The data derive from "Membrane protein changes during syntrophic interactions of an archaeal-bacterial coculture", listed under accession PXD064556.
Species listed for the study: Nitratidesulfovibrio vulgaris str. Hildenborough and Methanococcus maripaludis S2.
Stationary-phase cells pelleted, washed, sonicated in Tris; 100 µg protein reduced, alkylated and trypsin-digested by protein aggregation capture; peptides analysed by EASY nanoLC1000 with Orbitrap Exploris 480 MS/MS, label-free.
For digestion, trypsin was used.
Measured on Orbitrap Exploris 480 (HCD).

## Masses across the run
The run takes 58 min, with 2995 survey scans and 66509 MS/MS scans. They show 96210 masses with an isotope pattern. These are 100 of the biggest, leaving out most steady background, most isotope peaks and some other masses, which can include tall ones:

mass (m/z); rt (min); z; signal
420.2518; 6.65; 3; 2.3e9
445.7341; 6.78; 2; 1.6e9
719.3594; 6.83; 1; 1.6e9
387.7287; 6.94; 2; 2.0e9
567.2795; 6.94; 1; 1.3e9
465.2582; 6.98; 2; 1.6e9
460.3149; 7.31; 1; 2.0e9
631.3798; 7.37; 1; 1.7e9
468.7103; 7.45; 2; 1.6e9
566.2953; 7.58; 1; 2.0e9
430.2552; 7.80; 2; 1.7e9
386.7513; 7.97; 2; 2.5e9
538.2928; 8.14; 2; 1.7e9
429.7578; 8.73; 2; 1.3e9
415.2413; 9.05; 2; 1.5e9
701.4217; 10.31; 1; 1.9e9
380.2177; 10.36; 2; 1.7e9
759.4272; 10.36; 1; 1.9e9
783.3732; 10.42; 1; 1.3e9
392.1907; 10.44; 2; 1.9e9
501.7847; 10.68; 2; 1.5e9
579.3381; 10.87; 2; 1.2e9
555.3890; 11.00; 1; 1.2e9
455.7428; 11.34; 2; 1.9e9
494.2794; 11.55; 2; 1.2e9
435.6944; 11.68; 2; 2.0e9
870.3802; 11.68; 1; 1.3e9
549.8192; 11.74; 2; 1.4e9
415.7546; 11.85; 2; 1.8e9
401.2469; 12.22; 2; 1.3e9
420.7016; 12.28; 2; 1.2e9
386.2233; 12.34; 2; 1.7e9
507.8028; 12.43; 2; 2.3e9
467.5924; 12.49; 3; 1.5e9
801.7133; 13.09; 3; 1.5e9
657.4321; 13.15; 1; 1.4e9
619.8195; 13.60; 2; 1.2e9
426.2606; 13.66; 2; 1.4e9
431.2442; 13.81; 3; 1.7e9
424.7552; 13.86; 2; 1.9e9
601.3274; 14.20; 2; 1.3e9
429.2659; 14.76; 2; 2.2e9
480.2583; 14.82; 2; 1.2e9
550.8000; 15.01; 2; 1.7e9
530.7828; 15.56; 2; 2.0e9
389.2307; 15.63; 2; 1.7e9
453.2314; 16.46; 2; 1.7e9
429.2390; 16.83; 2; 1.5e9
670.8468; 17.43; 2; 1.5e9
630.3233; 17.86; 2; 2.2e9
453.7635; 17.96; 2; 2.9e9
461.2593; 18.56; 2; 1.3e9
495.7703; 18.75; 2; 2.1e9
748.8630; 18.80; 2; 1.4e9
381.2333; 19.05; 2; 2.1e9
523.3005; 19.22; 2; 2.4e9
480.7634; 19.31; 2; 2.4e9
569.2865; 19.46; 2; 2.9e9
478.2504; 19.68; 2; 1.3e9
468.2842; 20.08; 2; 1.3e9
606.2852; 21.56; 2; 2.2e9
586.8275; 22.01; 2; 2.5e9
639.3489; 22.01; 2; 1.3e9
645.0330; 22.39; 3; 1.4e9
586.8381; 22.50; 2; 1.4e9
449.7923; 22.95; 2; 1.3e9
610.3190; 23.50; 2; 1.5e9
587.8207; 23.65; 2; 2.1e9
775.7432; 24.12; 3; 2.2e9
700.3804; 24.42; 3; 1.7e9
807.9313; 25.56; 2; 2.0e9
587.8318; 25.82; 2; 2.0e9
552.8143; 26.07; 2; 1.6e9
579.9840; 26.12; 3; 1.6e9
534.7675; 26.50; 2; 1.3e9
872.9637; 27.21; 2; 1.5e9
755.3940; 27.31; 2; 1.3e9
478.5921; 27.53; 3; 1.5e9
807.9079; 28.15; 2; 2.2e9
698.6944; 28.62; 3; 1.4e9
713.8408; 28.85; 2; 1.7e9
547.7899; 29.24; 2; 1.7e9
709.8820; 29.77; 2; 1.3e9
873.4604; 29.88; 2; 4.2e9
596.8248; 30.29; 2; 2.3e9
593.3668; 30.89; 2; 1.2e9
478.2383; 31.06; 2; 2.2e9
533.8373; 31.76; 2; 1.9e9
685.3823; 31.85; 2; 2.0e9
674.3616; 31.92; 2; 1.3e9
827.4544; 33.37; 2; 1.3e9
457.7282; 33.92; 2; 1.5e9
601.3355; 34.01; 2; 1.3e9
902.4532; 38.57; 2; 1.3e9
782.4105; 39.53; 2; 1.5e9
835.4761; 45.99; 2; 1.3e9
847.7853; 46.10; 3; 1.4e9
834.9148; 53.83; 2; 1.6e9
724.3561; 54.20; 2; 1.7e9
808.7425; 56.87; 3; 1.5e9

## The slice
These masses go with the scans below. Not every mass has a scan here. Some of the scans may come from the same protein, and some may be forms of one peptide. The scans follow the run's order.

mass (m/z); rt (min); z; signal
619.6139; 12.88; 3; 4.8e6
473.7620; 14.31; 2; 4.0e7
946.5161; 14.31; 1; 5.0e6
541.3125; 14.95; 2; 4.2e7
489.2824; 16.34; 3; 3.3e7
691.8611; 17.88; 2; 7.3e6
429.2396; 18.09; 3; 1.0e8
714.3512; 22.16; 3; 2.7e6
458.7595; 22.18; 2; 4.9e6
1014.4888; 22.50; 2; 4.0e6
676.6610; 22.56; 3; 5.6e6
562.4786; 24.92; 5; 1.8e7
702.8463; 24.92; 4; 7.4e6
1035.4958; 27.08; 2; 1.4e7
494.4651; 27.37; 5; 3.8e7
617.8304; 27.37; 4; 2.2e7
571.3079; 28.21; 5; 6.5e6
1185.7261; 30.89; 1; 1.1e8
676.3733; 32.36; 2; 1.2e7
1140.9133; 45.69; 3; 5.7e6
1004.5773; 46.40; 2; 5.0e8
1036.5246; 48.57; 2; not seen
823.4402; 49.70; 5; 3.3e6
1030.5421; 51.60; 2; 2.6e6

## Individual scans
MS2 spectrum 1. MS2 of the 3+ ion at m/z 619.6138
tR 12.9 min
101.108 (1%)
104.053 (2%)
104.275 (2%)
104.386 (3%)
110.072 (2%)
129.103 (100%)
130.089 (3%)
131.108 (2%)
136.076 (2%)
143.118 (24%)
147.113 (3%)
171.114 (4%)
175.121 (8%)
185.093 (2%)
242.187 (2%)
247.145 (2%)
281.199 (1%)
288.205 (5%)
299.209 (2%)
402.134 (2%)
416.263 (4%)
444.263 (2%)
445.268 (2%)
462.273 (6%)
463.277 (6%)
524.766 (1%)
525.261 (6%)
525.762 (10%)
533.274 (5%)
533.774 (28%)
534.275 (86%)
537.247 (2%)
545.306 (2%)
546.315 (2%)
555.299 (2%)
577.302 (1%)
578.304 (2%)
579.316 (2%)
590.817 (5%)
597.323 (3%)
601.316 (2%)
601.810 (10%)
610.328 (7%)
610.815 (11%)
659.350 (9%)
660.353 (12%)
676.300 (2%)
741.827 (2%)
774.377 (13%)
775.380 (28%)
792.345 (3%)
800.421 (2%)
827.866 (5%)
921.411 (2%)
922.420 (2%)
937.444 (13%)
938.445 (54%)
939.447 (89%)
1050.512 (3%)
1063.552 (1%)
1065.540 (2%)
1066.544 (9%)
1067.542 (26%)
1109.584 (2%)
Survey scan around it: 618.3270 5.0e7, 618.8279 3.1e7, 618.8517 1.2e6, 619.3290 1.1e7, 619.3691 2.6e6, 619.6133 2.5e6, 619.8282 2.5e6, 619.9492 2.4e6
Rank 1: TTATMMFGHEETHAHR (0.90)
From: Cyclic dehypoxanthine futalosine synthase (mqnC, Q727U7, Nitratidesulfovibrio vulgaris)
Fragment ions: 175.121 (y1), 537.247 (y9++), 676.300 (y11++), 741.827 (y12++), 792.345 (y13++), 827.866 (y14++), 185.093 (b2-H2O), 104.053 (immonium M), 110.072 (immonium H)

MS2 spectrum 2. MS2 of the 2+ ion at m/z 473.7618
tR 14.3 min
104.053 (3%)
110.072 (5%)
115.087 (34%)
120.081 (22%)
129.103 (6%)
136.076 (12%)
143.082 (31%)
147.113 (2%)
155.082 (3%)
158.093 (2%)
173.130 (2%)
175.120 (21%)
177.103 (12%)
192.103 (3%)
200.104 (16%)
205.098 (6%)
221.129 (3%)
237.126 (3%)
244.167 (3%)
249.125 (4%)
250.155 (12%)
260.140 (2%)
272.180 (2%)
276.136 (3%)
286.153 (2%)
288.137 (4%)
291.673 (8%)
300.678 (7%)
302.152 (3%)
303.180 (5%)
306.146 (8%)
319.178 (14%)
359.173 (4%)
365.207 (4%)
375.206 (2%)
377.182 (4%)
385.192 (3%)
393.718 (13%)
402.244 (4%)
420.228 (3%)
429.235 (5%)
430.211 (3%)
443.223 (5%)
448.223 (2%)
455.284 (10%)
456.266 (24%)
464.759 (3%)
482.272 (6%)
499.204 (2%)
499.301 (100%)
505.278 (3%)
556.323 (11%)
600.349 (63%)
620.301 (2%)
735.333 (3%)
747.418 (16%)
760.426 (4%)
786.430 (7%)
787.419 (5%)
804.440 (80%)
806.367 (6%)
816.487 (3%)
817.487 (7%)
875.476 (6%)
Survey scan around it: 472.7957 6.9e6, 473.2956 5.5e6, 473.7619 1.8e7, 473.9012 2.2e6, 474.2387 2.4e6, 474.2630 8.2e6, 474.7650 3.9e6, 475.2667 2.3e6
Rank 1: AAGFTPVQR (0.99)
From: Cyclic dehypoxanthine futalosine synthase (mqnC, Q727U7, Nitratidesulfovibrio vulgaris)
Fragment ions: 175.120 (y1), 303.180 (y2), 402.244 (y3), 499.301 (y4), 250.155 (y4++), 600.349 (y5), 300.678 (y5++), 747.418 (y6), 804.440 (y7), 875.476 (y8), 143.082 (b2), 200.104 (b3), 448.223 (b5), 158.093 (y1-NH3), 286.153 (y2-NH3), 482.272 (y4-NH3), 291.673 (y5-H2O++), 365.207 (y6-H2O++), 786.430 (y7-H2O), 787.419 (y7-NH3), 393.718 (y7-H2O++), 429.235 (y8-H2O++), 430.211 (b5-H2O), 115.087 (a2), 420.228 (a5), 464.759 (precursor-H2O++), 177.103 (int(GF-CO)), 205.098 (int(GF)), 221.129 (int(FT-CO)), 249.125 (int(FT)), 276.136 (int(AGF)), 288.137 (int(GFT-H2O)), 306.146 (int(GFT)), 377.182 (int(AGFT)), 120.081 (immonium F)

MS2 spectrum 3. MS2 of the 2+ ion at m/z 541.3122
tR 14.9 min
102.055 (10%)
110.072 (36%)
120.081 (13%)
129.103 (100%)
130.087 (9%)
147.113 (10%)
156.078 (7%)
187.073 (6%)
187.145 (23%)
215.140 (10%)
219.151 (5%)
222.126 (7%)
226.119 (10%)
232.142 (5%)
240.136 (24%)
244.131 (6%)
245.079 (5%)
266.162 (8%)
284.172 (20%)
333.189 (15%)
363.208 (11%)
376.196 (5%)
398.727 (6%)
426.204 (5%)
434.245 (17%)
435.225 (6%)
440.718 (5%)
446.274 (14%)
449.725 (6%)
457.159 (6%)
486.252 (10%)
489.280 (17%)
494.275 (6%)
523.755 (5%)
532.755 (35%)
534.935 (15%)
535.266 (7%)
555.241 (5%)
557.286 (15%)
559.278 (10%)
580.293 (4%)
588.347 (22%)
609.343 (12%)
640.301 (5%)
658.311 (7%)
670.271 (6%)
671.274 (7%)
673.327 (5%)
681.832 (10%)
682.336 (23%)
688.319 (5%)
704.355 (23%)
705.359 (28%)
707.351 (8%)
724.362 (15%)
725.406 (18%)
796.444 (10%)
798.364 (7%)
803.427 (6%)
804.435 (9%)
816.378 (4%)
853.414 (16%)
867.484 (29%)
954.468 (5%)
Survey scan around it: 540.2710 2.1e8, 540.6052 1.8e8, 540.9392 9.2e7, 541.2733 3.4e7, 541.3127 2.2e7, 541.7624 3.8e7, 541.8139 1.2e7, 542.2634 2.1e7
Rank 1: TIAAHVLSGGR (0.99)
From: Cyclic dehypoxanthine futalosine synthase (mqnC, Q727U7, Nitratidesulfovibrio vulgaris)
Fragment ions: 232.142 (y2), 376.196 (y4), 489.280 (y5), 588.347 (y6), 725.406 (y7), 363.208 (y7++), 796.444 (y8), 398.727 (y8++), 867.484 (y9), 434.245 (y9++), 215.140 (b2), 494.275 (b5), 187.145 (a2), 110.072 (immonium H)
Apparently also in the isolation window: EKGEEDKVFAAMHK (3+), giving 147.113 (y1), 284.172 (y2), 486.252 (y4), 557.286 (y5), 704.355 (y6), 803.427 (y7), 816.378 (b7)

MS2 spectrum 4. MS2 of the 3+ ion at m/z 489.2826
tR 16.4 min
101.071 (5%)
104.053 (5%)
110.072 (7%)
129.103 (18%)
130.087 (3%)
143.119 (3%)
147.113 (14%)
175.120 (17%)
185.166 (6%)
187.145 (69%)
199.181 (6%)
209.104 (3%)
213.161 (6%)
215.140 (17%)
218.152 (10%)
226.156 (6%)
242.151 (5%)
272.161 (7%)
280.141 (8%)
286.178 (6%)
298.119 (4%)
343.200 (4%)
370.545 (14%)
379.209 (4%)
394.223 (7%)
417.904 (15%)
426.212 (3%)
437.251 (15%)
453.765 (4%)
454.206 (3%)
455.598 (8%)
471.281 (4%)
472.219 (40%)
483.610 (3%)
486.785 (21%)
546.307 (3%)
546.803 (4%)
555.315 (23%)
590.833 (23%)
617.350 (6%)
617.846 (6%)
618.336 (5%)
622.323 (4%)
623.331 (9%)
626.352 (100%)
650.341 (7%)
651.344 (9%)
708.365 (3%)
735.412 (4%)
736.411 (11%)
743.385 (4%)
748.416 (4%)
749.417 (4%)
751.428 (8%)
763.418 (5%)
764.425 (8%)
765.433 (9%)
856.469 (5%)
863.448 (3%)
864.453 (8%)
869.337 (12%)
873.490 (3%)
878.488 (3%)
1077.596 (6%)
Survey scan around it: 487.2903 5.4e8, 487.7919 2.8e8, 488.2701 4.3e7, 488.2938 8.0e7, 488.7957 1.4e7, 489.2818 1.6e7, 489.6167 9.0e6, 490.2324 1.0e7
Against scan 3, this peptide measures about 384.22 Da heavier. Shared peaks include that scan's b2. Shifted by that mass, divided by the ion's charge: that scan's y5 to 873.490 (y8 here), y7++ to 555.315 (y10++ here), y8++ to 590.833 (y11++ here), y9++ to 626.352 (y12++ here).
Rank 1: TIAAHVLSGGRIDR (0.90)
From: Cyclic dehypoxanthine futalosine synthase (mqnC, Q727U7, Nitratidesulfovibrio vulgaris)
Fragment ions: 175.120 (y1), 873.490 (y8), 437.251 (y8++), 486.785 (y9++), 555.315 (y10++), 590.833 (y11++), 394.223 (y11+++), 626.352 (y12++), 417.904 (y12+++), 455.598 (y13+++), 215.140 (b2), 286.178 (b3), 743.385 (y7-NH3), 856.469 (y8-NH3), 546.307 (y10-H2O++), 546.803 (y10-NH3++), 617.350 (y12-H2O++), 187.145 (a2), 483.610 (precursor-NH3+++), 185.166 (int(VL-CO)), 209.104 (int(AH)), 213.161 (int(VL)), 280.141 (int(AAH)), 379.209 (int(AAHV)), 110.072 (immonium H)

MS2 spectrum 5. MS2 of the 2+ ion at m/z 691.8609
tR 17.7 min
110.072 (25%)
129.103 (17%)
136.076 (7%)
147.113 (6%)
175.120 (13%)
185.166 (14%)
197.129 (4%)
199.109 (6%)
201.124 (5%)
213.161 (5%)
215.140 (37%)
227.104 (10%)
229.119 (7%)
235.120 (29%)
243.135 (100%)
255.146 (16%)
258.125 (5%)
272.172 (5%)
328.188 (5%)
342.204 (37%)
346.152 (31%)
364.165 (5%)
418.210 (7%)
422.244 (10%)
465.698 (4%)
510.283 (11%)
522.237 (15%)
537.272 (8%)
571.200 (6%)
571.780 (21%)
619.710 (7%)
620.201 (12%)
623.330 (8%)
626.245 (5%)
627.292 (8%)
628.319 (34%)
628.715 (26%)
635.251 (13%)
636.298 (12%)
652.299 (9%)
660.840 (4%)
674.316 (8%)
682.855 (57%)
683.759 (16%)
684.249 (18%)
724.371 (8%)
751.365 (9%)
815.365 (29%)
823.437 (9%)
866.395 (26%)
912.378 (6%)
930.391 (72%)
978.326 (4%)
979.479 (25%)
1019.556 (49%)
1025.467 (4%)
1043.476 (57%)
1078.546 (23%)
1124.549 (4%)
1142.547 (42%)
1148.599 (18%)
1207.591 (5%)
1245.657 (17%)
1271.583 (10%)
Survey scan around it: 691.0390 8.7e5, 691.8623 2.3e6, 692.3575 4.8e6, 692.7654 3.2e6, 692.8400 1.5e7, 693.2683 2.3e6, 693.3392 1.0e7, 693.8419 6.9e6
Rank 1: HPEPVVTYVADR (0.99)
From: Cyclic dehypoxanthine futalosine synthase (mqnC, Q727U7, Nitratidesulfovibrio vulgaris)
Fragment ions: 175.120 (y1), 724.371 (y6), 823.437 (y7), 1019.556 (y9), 510.283 (y9++), 1148.599 (y10), 1245.657 (y11), 623.330 (y11++), 235.120 (b2), 364.165 (b3), 346.152 (b3-H2O), 682.855 (precursor-H2O++), 110.072 (immonium H), 136.076 (immonium Y)
Apparently also in the isolation window: IEVIDYDDM(+15.99)KK (2+), giving 147.113 (y1), 243.135 (b2), 342.204 (b3), 422.244 (y3), 537.272 (y4), 652.299 (y5), 815.365 (y6), 930.391 (y7), 1043.476 (y8), 1142.547 (y9), 1271.583 (y10)

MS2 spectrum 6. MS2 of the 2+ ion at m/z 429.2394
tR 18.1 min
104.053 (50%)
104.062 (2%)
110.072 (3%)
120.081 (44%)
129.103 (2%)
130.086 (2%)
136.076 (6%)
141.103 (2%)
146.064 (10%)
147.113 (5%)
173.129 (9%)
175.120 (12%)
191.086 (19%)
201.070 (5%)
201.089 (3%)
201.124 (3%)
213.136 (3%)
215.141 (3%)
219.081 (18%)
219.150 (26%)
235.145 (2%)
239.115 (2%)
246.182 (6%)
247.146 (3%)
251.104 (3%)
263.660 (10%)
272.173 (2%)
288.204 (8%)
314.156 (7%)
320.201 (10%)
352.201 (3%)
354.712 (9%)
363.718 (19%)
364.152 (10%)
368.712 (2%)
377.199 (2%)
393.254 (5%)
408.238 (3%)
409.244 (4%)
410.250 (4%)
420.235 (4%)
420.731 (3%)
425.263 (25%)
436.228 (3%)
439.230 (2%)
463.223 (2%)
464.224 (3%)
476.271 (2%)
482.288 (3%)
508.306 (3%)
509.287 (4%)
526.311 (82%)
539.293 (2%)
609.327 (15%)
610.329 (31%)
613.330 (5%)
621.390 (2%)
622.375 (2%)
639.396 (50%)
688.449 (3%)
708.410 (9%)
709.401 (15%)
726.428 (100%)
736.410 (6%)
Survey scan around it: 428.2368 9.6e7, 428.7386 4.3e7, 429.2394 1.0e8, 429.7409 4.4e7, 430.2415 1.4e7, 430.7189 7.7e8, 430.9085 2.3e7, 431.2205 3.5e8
Rank 1: no confident match

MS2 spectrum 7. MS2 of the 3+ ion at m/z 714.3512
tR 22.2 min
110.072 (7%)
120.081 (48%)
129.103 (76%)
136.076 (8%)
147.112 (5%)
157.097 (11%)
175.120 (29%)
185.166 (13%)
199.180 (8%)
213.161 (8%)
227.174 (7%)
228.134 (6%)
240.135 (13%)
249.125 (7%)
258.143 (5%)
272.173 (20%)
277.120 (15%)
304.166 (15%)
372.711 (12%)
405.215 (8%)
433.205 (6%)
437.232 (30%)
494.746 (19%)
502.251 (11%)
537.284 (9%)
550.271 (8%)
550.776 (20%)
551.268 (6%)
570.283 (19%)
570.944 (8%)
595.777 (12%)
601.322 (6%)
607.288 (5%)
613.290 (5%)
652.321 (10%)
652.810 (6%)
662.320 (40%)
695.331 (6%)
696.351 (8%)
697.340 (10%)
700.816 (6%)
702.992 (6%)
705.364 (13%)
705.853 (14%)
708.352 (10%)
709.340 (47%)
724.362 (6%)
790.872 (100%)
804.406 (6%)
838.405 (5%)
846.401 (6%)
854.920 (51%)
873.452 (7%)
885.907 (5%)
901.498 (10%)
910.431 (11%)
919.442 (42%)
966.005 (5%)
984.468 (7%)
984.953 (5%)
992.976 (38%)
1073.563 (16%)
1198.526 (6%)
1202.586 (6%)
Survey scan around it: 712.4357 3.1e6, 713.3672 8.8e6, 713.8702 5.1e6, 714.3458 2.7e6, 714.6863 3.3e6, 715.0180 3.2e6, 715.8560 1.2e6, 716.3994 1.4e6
Rank 1: GVFEKYNLSDDEGNEIRR (0.99)
From: Histidine--tRNA ligase (hisS, P60921, Methanococcus maripaludis)
Fragment ions: 175.120 (y1), 372.711 (y6++), 873.452 (y7), 437.232 (y7++), 494.746 (y8++), 595.777 (y10++), 652.321 (y11++), 709.340 (y12++), 790.872 (y13++), 854.920 (y14++), 919.442 (y15++), 992.976 (y16++), 662.320 (y16+++), 157.097 (b2), 304.166 (b3), 838.405 (b7), 846.401 (y14-NH3++), 910.431 (y15-H2O++), 984.468 (y16-NH3++), 129.103 (a2), 708.352 (precursor-H2O+++), 228.134 (int(NL)), 249.125 (int(FE-CO)), 277.120 (int(FE)), 405.215 (int(FEK)), 120.081 (immonium F), 136.076 (immonium Y)

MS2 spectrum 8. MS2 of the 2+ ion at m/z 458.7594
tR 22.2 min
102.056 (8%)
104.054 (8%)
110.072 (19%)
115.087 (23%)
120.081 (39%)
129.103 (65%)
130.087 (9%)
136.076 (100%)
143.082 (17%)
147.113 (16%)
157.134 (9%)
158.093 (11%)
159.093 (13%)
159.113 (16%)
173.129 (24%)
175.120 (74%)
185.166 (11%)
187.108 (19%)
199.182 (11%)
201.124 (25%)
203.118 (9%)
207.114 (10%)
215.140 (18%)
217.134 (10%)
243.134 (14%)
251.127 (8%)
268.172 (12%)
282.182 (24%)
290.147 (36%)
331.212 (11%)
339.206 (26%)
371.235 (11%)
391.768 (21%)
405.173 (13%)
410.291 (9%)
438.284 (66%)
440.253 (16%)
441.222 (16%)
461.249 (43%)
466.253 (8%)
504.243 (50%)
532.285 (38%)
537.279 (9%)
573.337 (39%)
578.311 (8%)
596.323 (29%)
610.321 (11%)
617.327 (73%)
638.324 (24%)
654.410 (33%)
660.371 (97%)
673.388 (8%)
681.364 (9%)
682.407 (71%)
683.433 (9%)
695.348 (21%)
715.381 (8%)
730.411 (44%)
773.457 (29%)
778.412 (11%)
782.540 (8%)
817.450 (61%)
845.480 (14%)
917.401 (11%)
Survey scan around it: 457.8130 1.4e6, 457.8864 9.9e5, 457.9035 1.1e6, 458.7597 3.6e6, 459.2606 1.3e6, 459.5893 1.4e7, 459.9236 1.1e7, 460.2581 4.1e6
Rank 1: VSLLVDDR (0.99)
From: Pyridoxamine 5'-phosphate oxidase-related, FMN-binding protein (Dvul_1568, A0A0H3A8Z7, Nitratidesulfovibrio vulgaris)
Fragment ions: 175.120 (y1), 290.147 (y2), 405.173 (y3), 504.243 (y4), 617.327 (y5), 730.411 (y6), 817.450 (y7), 187.108 (b2), 158.093 (y1-NH3), 282.182 (b3-H2O), 159.113 (a2)
Apparently also in the isolation window: AALSLEVGR (2+), giving 143.082 (b2), 331.212 (y3), 573.337 (y5), 660.371 (y6), 773.457 (y7)

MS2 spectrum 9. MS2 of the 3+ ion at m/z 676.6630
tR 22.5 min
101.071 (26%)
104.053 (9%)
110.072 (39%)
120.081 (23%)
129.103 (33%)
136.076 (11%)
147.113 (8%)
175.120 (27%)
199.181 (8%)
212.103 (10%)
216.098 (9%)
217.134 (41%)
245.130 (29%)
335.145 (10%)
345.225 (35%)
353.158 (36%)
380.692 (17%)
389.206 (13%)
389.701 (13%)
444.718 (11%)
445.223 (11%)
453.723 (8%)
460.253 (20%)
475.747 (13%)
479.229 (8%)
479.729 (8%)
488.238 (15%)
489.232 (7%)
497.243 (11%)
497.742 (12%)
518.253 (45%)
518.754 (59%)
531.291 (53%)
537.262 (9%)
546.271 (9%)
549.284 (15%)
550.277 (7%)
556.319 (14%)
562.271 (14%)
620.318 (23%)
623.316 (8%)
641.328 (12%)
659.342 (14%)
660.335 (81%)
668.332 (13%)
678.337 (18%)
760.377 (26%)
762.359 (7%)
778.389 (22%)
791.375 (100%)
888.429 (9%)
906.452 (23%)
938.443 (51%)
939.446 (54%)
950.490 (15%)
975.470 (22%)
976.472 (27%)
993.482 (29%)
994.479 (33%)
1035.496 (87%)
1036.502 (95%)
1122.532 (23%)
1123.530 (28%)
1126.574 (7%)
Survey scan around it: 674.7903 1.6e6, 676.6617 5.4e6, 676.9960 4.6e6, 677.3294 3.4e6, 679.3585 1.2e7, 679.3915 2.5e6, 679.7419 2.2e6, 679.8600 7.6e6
Rank 1: SQHPVAGTQSPFMEADAVR (0.99)
From: Cyclic dehypoxanthine futalosine synthase (mqnC, Q727U7, Nitratidesulfovibrio vulgaris)
Fragment ions: 175.120 (y1), 345.225 (y3), 460.253 (y4), 531.291 (y5), 660.335 (y6), 791.375 (y7), 938.443 (y8), 1035.496 (y9), 518.253 (y9++), 1122.532 (y10), 216.098 (b2), 353.158 (b3), 549.284 (b5), 620.318 (b6), 778.389 (b8), 389.701 (b8++), 906.452 (b9), 453.723 (b9++), 993.482 (b10), 497.243 (b10++), 335.145 (b3-H2O), 760.377 (b8-H2O), 380.692 (b8-H2O++), 888.429 (b9-H2O), 444.718 (b9-H2O++), 975.470 (b10-H2O), 488.238 (b10-H2O++), 537.262 (b11-NH3++), 217.134 (int(PF-CO)), 245.130 (int(PF)), 101.071 (immonium Q), 104.053 (immonium M), 110.072 (immonium H), 120.081 (immonium F), 445.223 (b9-H2O++ 13C), 497.742 (b10++ 13C), 939.446 (y8 13C), 976.472 (b10-H2O 13C), 994.479 (b10 13C), 1036.502 (y9 13C), 1123.530 (y10 13C)

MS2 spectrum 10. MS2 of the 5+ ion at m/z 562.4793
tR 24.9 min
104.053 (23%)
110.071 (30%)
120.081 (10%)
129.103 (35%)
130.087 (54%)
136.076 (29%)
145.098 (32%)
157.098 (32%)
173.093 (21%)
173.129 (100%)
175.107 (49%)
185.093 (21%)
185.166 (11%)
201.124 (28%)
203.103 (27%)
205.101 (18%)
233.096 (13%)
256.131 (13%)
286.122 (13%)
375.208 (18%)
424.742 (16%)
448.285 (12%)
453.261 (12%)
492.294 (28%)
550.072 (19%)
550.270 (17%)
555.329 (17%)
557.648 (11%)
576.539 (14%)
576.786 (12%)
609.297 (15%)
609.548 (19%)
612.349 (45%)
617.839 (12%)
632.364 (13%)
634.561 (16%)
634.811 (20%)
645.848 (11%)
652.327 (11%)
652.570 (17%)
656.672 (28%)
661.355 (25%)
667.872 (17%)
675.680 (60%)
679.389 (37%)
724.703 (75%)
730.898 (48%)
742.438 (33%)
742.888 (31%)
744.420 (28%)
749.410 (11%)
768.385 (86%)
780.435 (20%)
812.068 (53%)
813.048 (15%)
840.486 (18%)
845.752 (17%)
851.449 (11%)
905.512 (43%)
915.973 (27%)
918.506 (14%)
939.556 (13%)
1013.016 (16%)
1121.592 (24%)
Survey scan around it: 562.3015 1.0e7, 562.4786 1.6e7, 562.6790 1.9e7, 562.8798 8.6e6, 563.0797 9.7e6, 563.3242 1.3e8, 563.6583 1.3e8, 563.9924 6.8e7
Rank 1: TTATMMFGHEETHAHRLDHLFAVR (0.99)
From: Cyclic dehypoxanthine futalosine synthase (mqnC, Q727U7, Nitratidesulfovibrio vulgaris)
Fragment ions: 492.294 (y4), 742.438 (y6), 632.364 (y10++), 667.872 (y11++), 851.449 (y14++), 915.973 (y15++), 656.672 (y16+++), 1013.016 (y17++), 675.680 (y17+++), 724.703 (y18+++), 768.385 (y19+++), 812.068 (y20+++), 845.752 (y21+++), 203.103 (b2), 185.093 (b2-H2O), 256.131 (b3-H2O), 175.107 (a2), 104.053 (immonium M), 110.071 (immonium H), 120.081 (immonium F)
Apparently also in the isolation window: KVGLLDVDVHGPSVPR (3+), giving 555.329 (y5), 612.349 (y6), 749.410 (y7), 840.486 (b8), 939.556 (b9)

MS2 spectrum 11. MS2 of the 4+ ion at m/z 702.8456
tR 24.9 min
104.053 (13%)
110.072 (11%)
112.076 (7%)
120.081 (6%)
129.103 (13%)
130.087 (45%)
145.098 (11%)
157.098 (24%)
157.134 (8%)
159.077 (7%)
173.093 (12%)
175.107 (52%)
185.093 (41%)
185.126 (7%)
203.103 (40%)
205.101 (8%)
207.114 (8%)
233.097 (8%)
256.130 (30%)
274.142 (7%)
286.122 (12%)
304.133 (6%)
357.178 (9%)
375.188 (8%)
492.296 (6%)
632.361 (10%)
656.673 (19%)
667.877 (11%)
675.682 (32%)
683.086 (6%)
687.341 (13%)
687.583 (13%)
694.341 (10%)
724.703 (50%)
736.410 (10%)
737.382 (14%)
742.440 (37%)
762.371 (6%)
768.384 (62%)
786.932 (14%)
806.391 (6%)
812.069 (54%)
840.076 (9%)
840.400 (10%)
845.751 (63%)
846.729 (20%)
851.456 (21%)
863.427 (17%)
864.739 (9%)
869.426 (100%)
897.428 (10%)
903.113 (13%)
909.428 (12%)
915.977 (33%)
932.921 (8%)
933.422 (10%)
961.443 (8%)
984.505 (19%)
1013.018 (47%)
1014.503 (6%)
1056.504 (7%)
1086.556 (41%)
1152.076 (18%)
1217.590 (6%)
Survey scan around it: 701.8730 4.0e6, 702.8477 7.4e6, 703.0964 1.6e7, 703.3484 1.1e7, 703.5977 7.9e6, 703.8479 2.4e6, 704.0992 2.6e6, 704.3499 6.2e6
Same neutral mass as scan 10, in a different charge state and at about the same time. Shared peaks include that scan's y15++, y16+++, y17++, y17+++, y18+++, y19+++, y20+++ and y21+++.
Rank 1: TTATMMFGHEETHAHRLDHLFAVR (0.99)
From: Cyclic dehypoxanthine futalosine synthase (mqnC, Q727U7, Nitratidesulfovibrio vulgaris)
Fragment ions: 492.296 (y4), 742.440 (y6), 632.361 (y10++), 667.877 (y11++), 736.410 (y12++), 786.932 (y13++), 851.456 (y14++), 915.977 (y15++), 984.505 (y16++), 656.673 (y16+++), 1013.018 (y17++), 675.682 (y17+++), 1086.556 (y18++), 724.703 (y18+++), 1152.076 (y19++), 768.384 (y19+++), 1217.590 (y20++), 812.069 (y20+++), 845.751 (y21+++), 869.426 (y22+++), 903.113 (y23+++), 203.103 (b2), 274.142 (b3), 375.188 (b4), 185.093 (b2-H2O), 256.130 (b3-H2O), 357.178 (b4-H2O), 175.107 (a2), 145.098 (int(TA-CO)), 173.093 (int(TA)), 205.101 (int(TM-CO)), 233.097 (int(TM)), 286.122 (int(ATM-H2O)), 304.133 (int(ATM)), 104.053 (immonium M), 110.072 (immonium H), 120.081 (immonium F)

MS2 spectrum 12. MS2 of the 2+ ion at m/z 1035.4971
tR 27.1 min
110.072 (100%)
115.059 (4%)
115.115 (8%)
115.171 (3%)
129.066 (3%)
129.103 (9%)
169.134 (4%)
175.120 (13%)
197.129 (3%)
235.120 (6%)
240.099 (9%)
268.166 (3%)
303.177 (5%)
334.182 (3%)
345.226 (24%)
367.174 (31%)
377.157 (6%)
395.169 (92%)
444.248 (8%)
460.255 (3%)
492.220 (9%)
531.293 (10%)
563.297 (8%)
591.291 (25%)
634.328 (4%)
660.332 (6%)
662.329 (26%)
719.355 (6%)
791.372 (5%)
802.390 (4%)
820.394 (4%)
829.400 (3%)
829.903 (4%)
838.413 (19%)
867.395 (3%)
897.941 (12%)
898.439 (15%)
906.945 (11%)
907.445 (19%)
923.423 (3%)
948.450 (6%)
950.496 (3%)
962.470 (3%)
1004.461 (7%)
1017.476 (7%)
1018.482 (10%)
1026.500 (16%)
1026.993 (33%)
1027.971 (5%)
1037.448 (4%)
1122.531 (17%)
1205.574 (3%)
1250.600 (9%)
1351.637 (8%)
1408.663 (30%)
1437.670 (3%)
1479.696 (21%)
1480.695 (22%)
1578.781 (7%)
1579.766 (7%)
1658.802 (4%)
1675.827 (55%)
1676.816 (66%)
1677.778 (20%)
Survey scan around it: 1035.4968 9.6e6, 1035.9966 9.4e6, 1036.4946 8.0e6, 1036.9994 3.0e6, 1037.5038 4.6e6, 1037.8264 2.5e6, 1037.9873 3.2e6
Against scan 9, the neutral mass is about 42.01 Da heavier. Shared peaks include that scan's y1, y3, y4, y5, y6, y7 and y10. Moved by the same mass: that scan's b3 to 395.169, b5 to 591.291, b6 to 662.329, b8 to 820.394, b9 to 948.450.
Rank 1: (+42.01)-SQHPVAGTQSPFMEADAVR (0.99)
From: Cyclic dehypoxanthine futalosine synthase (mqnC, Q727U7, Nitratidesulfovibrio vulgaris)
Fragment ions: 175.120 (y1), 345.226 (y3), 460.255 (y4), 531.293 (y5), 660.332 (y6), 791.372 (y7), 1122.531 (y10), 1250.600 (y11), 1351.637 (y12), 1408.663 (y13), 1479.696 (y14), 1578.781 (y15), 1675.827 (y16), 838.413 (y16++), 906.945 (y17++), 395.169 (b3), 492.220 (b4), 591.291 (b5), 662.329 (b6), 719.355 (b7), 820.394 (b8), 948.450 (b9), 1018.482 (y9-NH3), 1658.802 (y16-NH3), 829.400 (y16-H2O++), 829.903 (y16-NH3++), 897.941 (y17-H2O++), 898.439 (y17-NH3++), 962.470 (y18-NH3++), 240.099 (b2-H2O), 377.157 (b3-H2O), 802.390 (b8-H2O), 1017.476 (b10-H2O), 367.174 (a3), 563.297 (a5), 1026.500 (precursor-H2O++), 1026.993 (precursor-NH3++), 129.066 (int(AG)), 169.134 (int(PV-CO)), 197.129 (int(PV)), 235.120 (int(HP)), 268.166 (int(PVA)), 110.072 (immonium H), 907.445 (y17++ 13C), 1480.695 (y14 13C)

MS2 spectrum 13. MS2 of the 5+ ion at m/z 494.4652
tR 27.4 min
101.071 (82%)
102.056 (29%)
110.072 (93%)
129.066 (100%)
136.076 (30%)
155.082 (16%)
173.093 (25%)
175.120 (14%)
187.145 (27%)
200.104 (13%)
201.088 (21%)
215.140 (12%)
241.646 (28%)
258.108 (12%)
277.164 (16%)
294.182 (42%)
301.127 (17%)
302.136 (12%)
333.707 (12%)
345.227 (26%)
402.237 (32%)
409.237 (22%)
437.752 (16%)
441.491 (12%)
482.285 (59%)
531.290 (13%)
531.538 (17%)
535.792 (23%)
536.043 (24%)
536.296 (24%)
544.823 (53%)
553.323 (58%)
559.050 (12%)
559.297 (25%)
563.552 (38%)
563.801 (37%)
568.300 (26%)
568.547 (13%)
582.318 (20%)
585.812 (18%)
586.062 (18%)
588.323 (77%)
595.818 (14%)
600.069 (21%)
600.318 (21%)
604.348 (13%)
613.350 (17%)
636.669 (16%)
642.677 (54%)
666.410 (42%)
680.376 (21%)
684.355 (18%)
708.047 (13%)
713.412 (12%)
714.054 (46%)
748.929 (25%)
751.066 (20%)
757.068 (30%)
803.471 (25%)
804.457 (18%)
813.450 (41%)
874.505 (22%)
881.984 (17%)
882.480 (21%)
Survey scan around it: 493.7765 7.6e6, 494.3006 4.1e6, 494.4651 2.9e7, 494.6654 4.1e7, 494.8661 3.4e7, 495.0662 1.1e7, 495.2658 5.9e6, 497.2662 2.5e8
Rank 1: AGAETLYHEASLHTLAHLAHAVR (0.99)
From: Cyclic dehypoxanthine futalosine synthase (mqnC, Q727U7, Nitratidesulfovibrio vulgaris)
Fragment ions: 175.120 (y1), 345.227 (y3), 482.285 (y4), 241.646 (y4++), 553.323 (y5), 277.164 (y5++), 666.410 (y6), 333.707 (y6++), 803.471 (y7), 402.237 (y7++), 874.505 (y8), 437.752 (y8++), 544.823 (y10++), 613.350 (y11++), 409.237 (y11+++), 713.412 (y13++), 748.929 (y14++), 813.450 (y15++), 881.984 (y16++), 588.323 (y16+++), 642.677 (y17+++), 680.376 (y18+++), 714.054 (y19+++), 757.068 (y20+++), 129.066 (b2), 200.104 (b3), 536.296 (y5-NH3), 604.348 (y11-H2O++), 101.071 (a2), 173.093 (int(AE-CO)), 187.145 (int(TL-CO)), 201.088 (int(AE)), 215.140 (int(TL)), 258.108 (int(GAE)), 302.136 (int(AET)), 102.056 (immonium E), 110.072 (immonium H), 136.076 (immonium Y), 882.480 (y16++ 13C)

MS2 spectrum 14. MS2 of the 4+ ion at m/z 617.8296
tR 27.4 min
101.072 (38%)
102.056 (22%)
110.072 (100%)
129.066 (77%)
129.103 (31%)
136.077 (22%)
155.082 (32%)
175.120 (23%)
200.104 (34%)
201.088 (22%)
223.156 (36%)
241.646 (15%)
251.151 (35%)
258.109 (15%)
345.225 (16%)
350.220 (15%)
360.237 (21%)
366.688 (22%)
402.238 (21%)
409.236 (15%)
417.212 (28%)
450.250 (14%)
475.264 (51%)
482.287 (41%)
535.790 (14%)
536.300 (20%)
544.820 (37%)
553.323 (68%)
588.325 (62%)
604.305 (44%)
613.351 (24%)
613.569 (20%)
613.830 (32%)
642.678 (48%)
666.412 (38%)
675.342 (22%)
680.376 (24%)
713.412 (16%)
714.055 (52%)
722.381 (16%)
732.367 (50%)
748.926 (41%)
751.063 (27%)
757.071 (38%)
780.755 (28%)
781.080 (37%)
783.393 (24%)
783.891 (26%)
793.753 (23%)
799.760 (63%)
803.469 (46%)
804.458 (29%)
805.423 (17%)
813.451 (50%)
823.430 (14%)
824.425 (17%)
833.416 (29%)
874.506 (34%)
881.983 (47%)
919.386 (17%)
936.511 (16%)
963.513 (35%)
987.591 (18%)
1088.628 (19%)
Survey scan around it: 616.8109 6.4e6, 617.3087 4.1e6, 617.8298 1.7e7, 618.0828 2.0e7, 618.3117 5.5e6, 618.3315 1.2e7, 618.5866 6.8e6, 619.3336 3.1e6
The same neutral mass as scan 13, in a different charge state and at about the same time. The peaks in common include that scan's y14++, y15++, y16++, y16+++, y17+++, y18+++, y19+++ and y20+++.
Rank 1: AGAETLYHEASLHTLAHLAHAVR (0.99)
From: Cyclic dehypoxanthine futalosine synthase (mqnC, Q727U7, Nitratidesulfovibrio vulgaris)
Fragment ions: 175.120 (y1), 345.225 (y3), 482.287 (y4), 241.646 (y4++), 553.323 (y5), 666.412 (y6), 803.469 (y7), 402.238 (y7++), 874.506 (y8), 987.591 (y9), 1088.628 (y10), 544.820 (y10++), 613.351 (y11++), 409.236 (y11+++), 713.412 (y13++), 748.926 (y14++), 813.451 (y15++), 881.983 (y16++), 588.325 (y16+++), 963.513 (y17++), 642.678 (y17+++), 680.376 (y18+++), 714.055 (y19+++), 757.071 (y20+++), 780.755 (y21+++), 799.760 (y22+++), 129.066 (b2), 200.104 (b3), 833.416 (b16++), 732.367 (b21+++), 536.300 (y5-NH3), 824.425 (b16-H2O++), 101.072 (a2), 613.569 (precursor-NH3++++), 823.430 (precursor+++), 201.088 (int(AE)), 223.156 (int(LH-CO)), 251.151 (int(LH)), 258.109 (int(GAE)), 102.056 (immonium E), 110.072 (immonium H), 136.077 (immonium Y)

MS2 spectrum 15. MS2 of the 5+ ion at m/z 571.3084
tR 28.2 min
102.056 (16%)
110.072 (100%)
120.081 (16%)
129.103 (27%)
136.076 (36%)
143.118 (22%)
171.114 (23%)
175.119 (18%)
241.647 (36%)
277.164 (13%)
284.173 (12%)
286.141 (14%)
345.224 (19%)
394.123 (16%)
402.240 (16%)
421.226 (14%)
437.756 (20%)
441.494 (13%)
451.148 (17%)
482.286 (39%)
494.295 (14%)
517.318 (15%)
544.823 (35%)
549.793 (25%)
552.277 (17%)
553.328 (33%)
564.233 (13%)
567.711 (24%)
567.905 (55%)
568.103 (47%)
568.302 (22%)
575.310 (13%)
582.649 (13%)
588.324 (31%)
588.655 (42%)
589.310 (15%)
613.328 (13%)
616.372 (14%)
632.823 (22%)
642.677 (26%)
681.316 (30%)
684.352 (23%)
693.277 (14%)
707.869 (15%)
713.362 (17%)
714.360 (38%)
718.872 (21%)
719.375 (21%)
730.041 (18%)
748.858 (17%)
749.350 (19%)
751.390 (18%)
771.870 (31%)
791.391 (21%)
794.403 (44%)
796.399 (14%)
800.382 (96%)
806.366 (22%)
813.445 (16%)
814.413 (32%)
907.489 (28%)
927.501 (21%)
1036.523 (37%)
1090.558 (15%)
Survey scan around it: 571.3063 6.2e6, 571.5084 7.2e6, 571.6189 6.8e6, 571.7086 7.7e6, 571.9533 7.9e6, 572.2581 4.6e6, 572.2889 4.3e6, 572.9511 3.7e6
Relative to scan 13, the neutral mass is about 384.22 Da heavier. Shared peaks include that scan's y5, y5++, y7++, y8++, y10++, y15++, y16+++ and y17+++.
Rank 1: IDRAGAETLYHEASLHTLAHLAHAVR (0.99)
From: Cyclic dehypoxanthine futalosine synthase (mqnC, Q727U7, Nitratidesulfovibrio vulgaris)
Fragment ions: 175.119 (y1), 345.224 (y3), 482.286 (y4), 241.647 (y4++), 553.328 (y5), 277.164 (y5++), 402.240 (y7++), 437.756 (y8++), 494.295 (y9++), 544.823 (y10++), 813.445 (y15++), 588.324 (y16+++), 642.677 (y17+++), 713.362 (b7), 814.413 (b8), 927.501 (b9), 1090.558 (b10), 714.360 (b13++), 796.399 (b8-H2O), 748.858 (b14-H2O++), 749.350 (b14-NH3++), 567.711 (precursor-H2O^5), 567.905 (precursor-NH3^5), 102.056 (immonium E), 110.072 (immonium H), 136.076 (immonium Y), 568.103 (precursor-NH3^5 13C), 568.302 (precursor-NH3^5 13C2), 588.655 (y16+++ 13C)
Apparently also in the isolation window: LGDYDIEILEMHHK (3+), giving 171.114 (b2), 284.173 (y2), 286.141 (b3), 552.277 (y4), 564.233 (b5), 681.316 (y5), 794.403 (y6), 806.366 (b7), 907.489 (y7), 1036.523 (y8)

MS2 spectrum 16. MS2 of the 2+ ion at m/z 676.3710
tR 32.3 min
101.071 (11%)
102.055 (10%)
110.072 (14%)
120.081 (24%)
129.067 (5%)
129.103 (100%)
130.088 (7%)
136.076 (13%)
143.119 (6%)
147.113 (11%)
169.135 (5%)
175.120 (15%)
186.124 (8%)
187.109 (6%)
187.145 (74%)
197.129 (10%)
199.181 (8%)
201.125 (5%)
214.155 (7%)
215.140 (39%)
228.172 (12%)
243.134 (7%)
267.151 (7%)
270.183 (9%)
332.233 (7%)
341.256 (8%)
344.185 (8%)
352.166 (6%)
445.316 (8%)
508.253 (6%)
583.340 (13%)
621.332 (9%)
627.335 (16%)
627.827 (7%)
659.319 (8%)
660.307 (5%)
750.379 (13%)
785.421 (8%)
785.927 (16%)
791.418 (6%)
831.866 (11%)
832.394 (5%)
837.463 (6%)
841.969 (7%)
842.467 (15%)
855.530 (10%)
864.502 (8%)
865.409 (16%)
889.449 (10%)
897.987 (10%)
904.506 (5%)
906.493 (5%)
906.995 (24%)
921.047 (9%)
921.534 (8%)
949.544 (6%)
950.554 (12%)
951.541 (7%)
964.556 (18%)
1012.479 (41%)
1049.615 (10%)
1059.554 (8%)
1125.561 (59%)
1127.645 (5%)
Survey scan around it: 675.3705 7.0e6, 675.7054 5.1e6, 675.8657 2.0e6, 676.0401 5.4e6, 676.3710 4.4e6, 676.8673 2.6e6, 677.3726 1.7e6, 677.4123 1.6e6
Rank 1: unassigned

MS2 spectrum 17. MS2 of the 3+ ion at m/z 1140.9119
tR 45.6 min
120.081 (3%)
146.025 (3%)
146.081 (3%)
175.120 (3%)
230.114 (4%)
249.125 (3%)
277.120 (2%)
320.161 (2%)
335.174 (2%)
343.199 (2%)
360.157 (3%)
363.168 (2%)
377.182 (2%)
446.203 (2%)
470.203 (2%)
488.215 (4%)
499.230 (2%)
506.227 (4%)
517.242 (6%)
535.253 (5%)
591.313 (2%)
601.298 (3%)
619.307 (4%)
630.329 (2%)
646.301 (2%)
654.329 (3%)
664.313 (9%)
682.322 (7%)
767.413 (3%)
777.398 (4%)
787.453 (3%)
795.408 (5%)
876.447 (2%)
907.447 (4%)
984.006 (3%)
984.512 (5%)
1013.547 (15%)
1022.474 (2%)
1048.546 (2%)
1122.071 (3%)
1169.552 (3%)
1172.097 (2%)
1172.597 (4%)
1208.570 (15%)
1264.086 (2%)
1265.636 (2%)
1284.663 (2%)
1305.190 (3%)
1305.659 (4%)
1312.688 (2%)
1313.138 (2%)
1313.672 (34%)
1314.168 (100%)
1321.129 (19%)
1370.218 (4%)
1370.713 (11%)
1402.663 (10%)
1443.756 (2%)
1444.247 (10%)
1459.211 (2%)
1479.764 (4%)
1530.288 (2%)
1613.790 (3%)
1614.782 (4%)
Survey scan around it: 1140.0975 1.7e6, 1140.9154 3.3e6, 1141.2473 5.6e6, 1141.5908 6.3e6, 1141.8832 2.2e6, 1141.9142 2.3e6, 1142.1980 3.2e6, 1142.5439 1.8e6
Rank 1: TGGFTAFIPWTFQPANTAIDRDPEPAPAYLR (0.90)
From: Cyclic dehypoxanthine futalosine synthase (mqnC, Q727U7, Nitratidesulfovibrio vulgaris)
Fragment ions: 175.120 (y1), 787.453 (y7), 1013.547 (y9), 984.006 (y18++), 1172.097 (y21++), 1313.672 (y23++), 1370.218 (y24++), 363.168 (b4), 535.253 (b6), 682.322 (b7), 795.408 (b8), 446.203 (b5-H2O), 517.242 (b6-H2O), 664.313 (b7-H2O), 777.398 (b8-H2O), 335.174 (a4), 654.329 (a7), 767.413 (a8), 320.161 (int(FTA)), 377.182 (int(TFQ)), 120.081 (immonium F), 984.512 (y18++ 13C), 1172.597 (y21++ 13C), 1314.168 (y23++ 13C), 1370.713 (y24++ 13C)

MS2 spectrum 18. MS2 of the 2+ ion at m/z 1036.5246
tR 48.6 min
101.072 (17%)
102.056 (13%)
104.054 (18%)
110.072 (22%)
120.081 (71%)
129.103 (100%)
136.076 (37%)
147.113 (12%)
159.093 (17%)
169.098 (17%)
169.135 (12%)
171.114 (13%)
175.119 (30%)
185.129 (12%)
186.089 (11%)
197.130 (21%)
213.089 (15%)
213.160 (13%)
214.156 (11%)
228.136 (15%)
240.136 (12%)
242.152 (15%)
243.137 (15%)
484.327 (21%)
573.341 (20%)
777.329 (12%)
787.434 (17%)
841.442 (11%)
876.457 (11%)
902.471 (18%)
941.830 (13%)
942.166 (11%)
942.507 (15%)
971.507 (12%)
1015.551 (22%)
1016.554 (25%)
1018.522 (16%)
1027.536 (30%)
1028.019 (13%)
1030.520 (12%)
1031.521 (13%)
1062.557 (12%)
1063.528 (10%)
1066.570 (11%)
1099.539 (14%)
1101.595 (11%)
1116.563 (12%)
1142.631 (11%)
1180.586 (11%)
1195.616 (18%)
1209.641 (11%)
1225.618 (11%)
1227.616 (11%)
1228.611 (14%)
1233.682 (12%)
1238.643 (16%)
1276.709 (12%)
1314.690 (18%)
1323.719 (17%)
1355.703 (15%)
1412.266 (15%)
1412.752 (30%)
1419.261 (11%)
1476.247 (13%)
Rank 1: unknown

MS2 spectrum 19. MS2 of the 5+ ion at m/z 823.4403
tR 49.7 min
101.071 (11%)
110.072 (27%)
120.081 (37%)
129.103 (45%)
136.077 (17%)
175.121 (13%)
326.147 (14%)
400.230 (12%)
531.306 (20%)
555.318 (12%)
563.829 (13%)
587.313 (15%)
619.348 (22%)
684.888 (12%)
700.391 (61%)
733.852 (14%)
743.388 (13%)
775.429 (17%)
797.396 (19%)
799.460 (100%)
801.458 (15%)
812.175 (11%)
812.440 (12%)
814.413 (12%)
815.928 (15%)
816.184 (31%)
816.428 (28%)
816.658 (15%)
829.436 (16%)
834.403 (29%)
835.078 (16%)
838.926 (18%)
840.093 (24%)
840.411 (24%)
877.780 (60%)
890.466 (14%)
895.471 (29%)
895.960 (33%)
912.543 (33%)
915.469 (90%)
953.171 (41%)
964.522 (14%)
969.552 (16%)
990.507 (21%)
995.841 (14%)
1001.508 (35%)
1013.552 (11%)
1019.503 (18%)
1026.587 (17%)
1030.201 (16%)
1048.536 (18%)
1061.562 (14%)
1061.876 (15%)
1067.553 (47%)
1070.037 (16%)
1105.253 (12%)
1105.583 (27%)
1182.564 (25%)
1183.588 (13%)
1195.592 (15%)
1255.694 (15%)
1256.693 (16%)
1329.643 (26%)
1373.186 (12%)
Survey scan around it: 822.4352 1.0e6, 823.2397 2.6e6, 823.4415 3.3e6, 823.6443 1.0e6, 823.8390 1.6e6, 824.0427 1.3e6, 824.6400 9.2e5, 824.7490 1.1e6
Rank 1: KIDETLVLGGTQILLQGGHHPDLPLHFYEDMIGWIR selected as M+1 (0.80); KIDETLVLGGTQILLQ(+0.98)GGHHPDLPLHFYEDMIGWIR (0.15)
From: Cyclic dehypoxanthine futalosine synthase (mqnC, Q727U7, Nitratidesulfovibrio vulgaris)
Fragment ions for the leading candidate: 175.121 (y1), 531.306 (y4), 775.429 (y6), 890.466 (y7), 1019.503 (y8), 1182.564 (y9), 1329.643 (y10), 733.852 (y11++), 838.926 (y13++), 895.471 (y14++), 1001.508 (y16++), 1070.037 (y17++), 1195.592 (y20++), 797.396 (y20+++), 840.093 (y21+++), 877.780 (y22+++), 915.469 (y23+++), 953.171 (y24+++), 995.841 (y25+++), 1048.536 (y27+++), 1067.553 (y28+++), 1105.253 (y29+++), 587.313 (b5), 700.391 (b6), 799.460 (b7), 400.230 (b7++), 912.543 (b8), 969.552 (b9), 1026.587 (b10), 1255.694 (b12), 684.888 (b13++), 555.318 (b11-H2O++), 619.348 (b12-H2O++), 101.071 (immonium Q), 110.072 (immonium H), 120.081 (immonium F), 136.077 (immonium Y), 1105.583 (y29+++ 13C), 1256.693 (b12 13C)

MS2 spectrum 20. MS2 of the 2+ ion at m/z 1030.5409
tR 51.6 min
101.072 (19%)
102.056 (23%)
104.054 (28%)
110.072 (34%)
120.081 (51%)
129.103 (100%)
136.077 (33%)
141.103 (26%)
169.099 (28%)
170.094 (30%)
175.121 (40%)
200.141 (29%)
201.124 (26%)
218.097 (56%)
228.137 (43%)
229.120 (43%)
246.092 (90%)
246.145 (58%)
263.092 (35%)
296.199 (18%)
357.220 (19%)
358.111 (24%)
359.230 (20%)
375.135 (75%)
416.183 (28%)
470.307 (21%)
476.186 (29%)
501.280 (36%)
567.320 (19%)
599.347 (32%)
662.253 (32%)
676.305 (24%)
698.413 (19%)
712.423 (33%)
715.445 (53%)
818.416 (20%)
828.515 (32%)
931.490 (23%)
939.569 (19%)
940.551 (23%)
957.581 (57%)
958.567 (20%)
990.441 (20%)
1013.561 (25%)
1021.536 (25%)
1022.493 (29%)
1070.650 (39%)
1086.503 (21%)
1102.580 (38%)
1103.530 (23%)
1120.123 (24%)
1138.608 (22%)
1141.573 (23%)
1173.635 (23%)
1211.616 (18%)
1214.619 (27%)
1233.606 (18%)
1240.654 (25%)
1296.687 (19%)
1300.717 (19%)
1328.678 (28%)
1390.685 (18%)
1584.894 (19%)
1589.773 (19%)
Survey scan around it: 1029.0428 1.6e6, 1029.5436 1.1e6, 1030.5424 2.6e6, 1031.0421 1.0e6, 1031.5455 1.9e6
Rank 1: NMETGEQSLIELKDILNI (0.99)
From: Histidine--tRNA ligase (hisS, P60921, Methanococcus maripaludis)
Fragment ions: 246.145 (y2), 359.230 (y3), 715.445 (y6), 828.515 (y7), 957.581 (y8), 1070.650 (y9), 1584.894 (y14), 246.092 (b2), 375.135 (b3), 476.186 (b4), 662.253 (b6), 990.441 (b9), 228.137 (y2-H2O), 229.120 (y2-NH3), 698.413 (y6-NH3), 939.569 (y8-H2O), 940.551 (y8-NH3), 358.111 (b3-NH3), 218.097 (a2), 1021.536 (precursor-H2O++), 416.183 (int(TGEQ)), 101.072 (immonium Q), 102.056 (immonium E), 104.054 (immonium M)

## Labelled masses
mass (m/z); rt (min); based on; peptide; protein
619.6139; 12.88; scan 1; TTATMMFGHEETHAHR; mqnC
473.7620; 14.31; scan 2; AAGFTPVQR; mqnC
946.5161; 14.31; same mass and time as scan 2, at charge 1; AAGFTPVQR; mqnC
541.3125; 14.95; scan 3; TIAAHVLSGGR; mqnC
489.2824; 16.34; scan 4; TIAAHVLSGGRIDR; mqnC
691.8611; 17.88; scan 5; HPEPVVTYVADR; mqnC
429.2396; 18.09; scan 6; no label; -
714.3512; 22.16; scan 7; GVFEKYNLSDDEGNEIRR; hisS
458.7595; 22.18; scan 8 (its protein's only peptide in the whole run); VSLLVDDR; Pyridoxamine 5'-phosphate oxidase-related, FMN-binding protein (A0A0H3A8Z7) (rests on one peptide)
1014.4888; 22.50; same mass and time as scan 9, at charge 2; SQHPVAGTQSPFMEADAVR; mqnC
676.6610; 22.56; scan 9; SQHPVAGTQSPFMEADAVR; mqnC
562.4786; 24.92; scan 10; TTATMMFGHEETHAHRLDHLFAVR; mqnC
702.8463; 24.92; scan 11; TTATMMFGHEETHAHRLDHLFAVR; mqnC
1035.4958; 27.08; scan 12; (+42.01)-SQHPVAGTQSPFMEADAVR; mqnC
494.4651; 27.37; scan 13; AGAETLYHEASLHTLAHLAHAVR; mqnC
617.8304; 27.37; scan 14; AGAETLYHEASLHTLAHLAHAVR; mqnC
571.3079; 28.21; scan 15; IDRAGAETLYHEASLHTLAHLAHAVR; mqnC
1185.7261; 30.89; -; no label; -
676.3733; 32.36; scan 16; no label; -
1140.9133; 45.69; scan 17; TGGFTAFIPWTFQPANTAIDRDPEPAPAYLR; mqnC
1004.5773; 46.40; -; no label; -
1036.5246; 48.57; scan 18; no label; -
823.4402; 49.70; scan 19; KIDETLVLGGTQILLQGGHHPDLPLHFYEDMIGWIR selected as M+1 (uncertain); mqnC
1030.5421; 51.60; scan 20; NMETGEQSLIELKDILNI; hisS

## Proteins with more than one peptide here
- Scans 1, 2, 3, 4, 5, 9, 10, 11, 12, 13, 14, 15, 17 and 19: 11 peptides of Cyclic dehypoxanthine futalosine synthase (mqnC, Q727U7, Nitratidesulfovibrio vulgaris). These scans cover residues 2-57, 61-72, 109-144, 226-249, 255-285 and 353-361 of its 375 residues.
- Scans 7 and 20: 2 peptides of Histidine--tRNA ligase (hisS, P60921, Methanococcus maripaludis). These scans cover residues 165-182 and 399-416 of its 416 residues.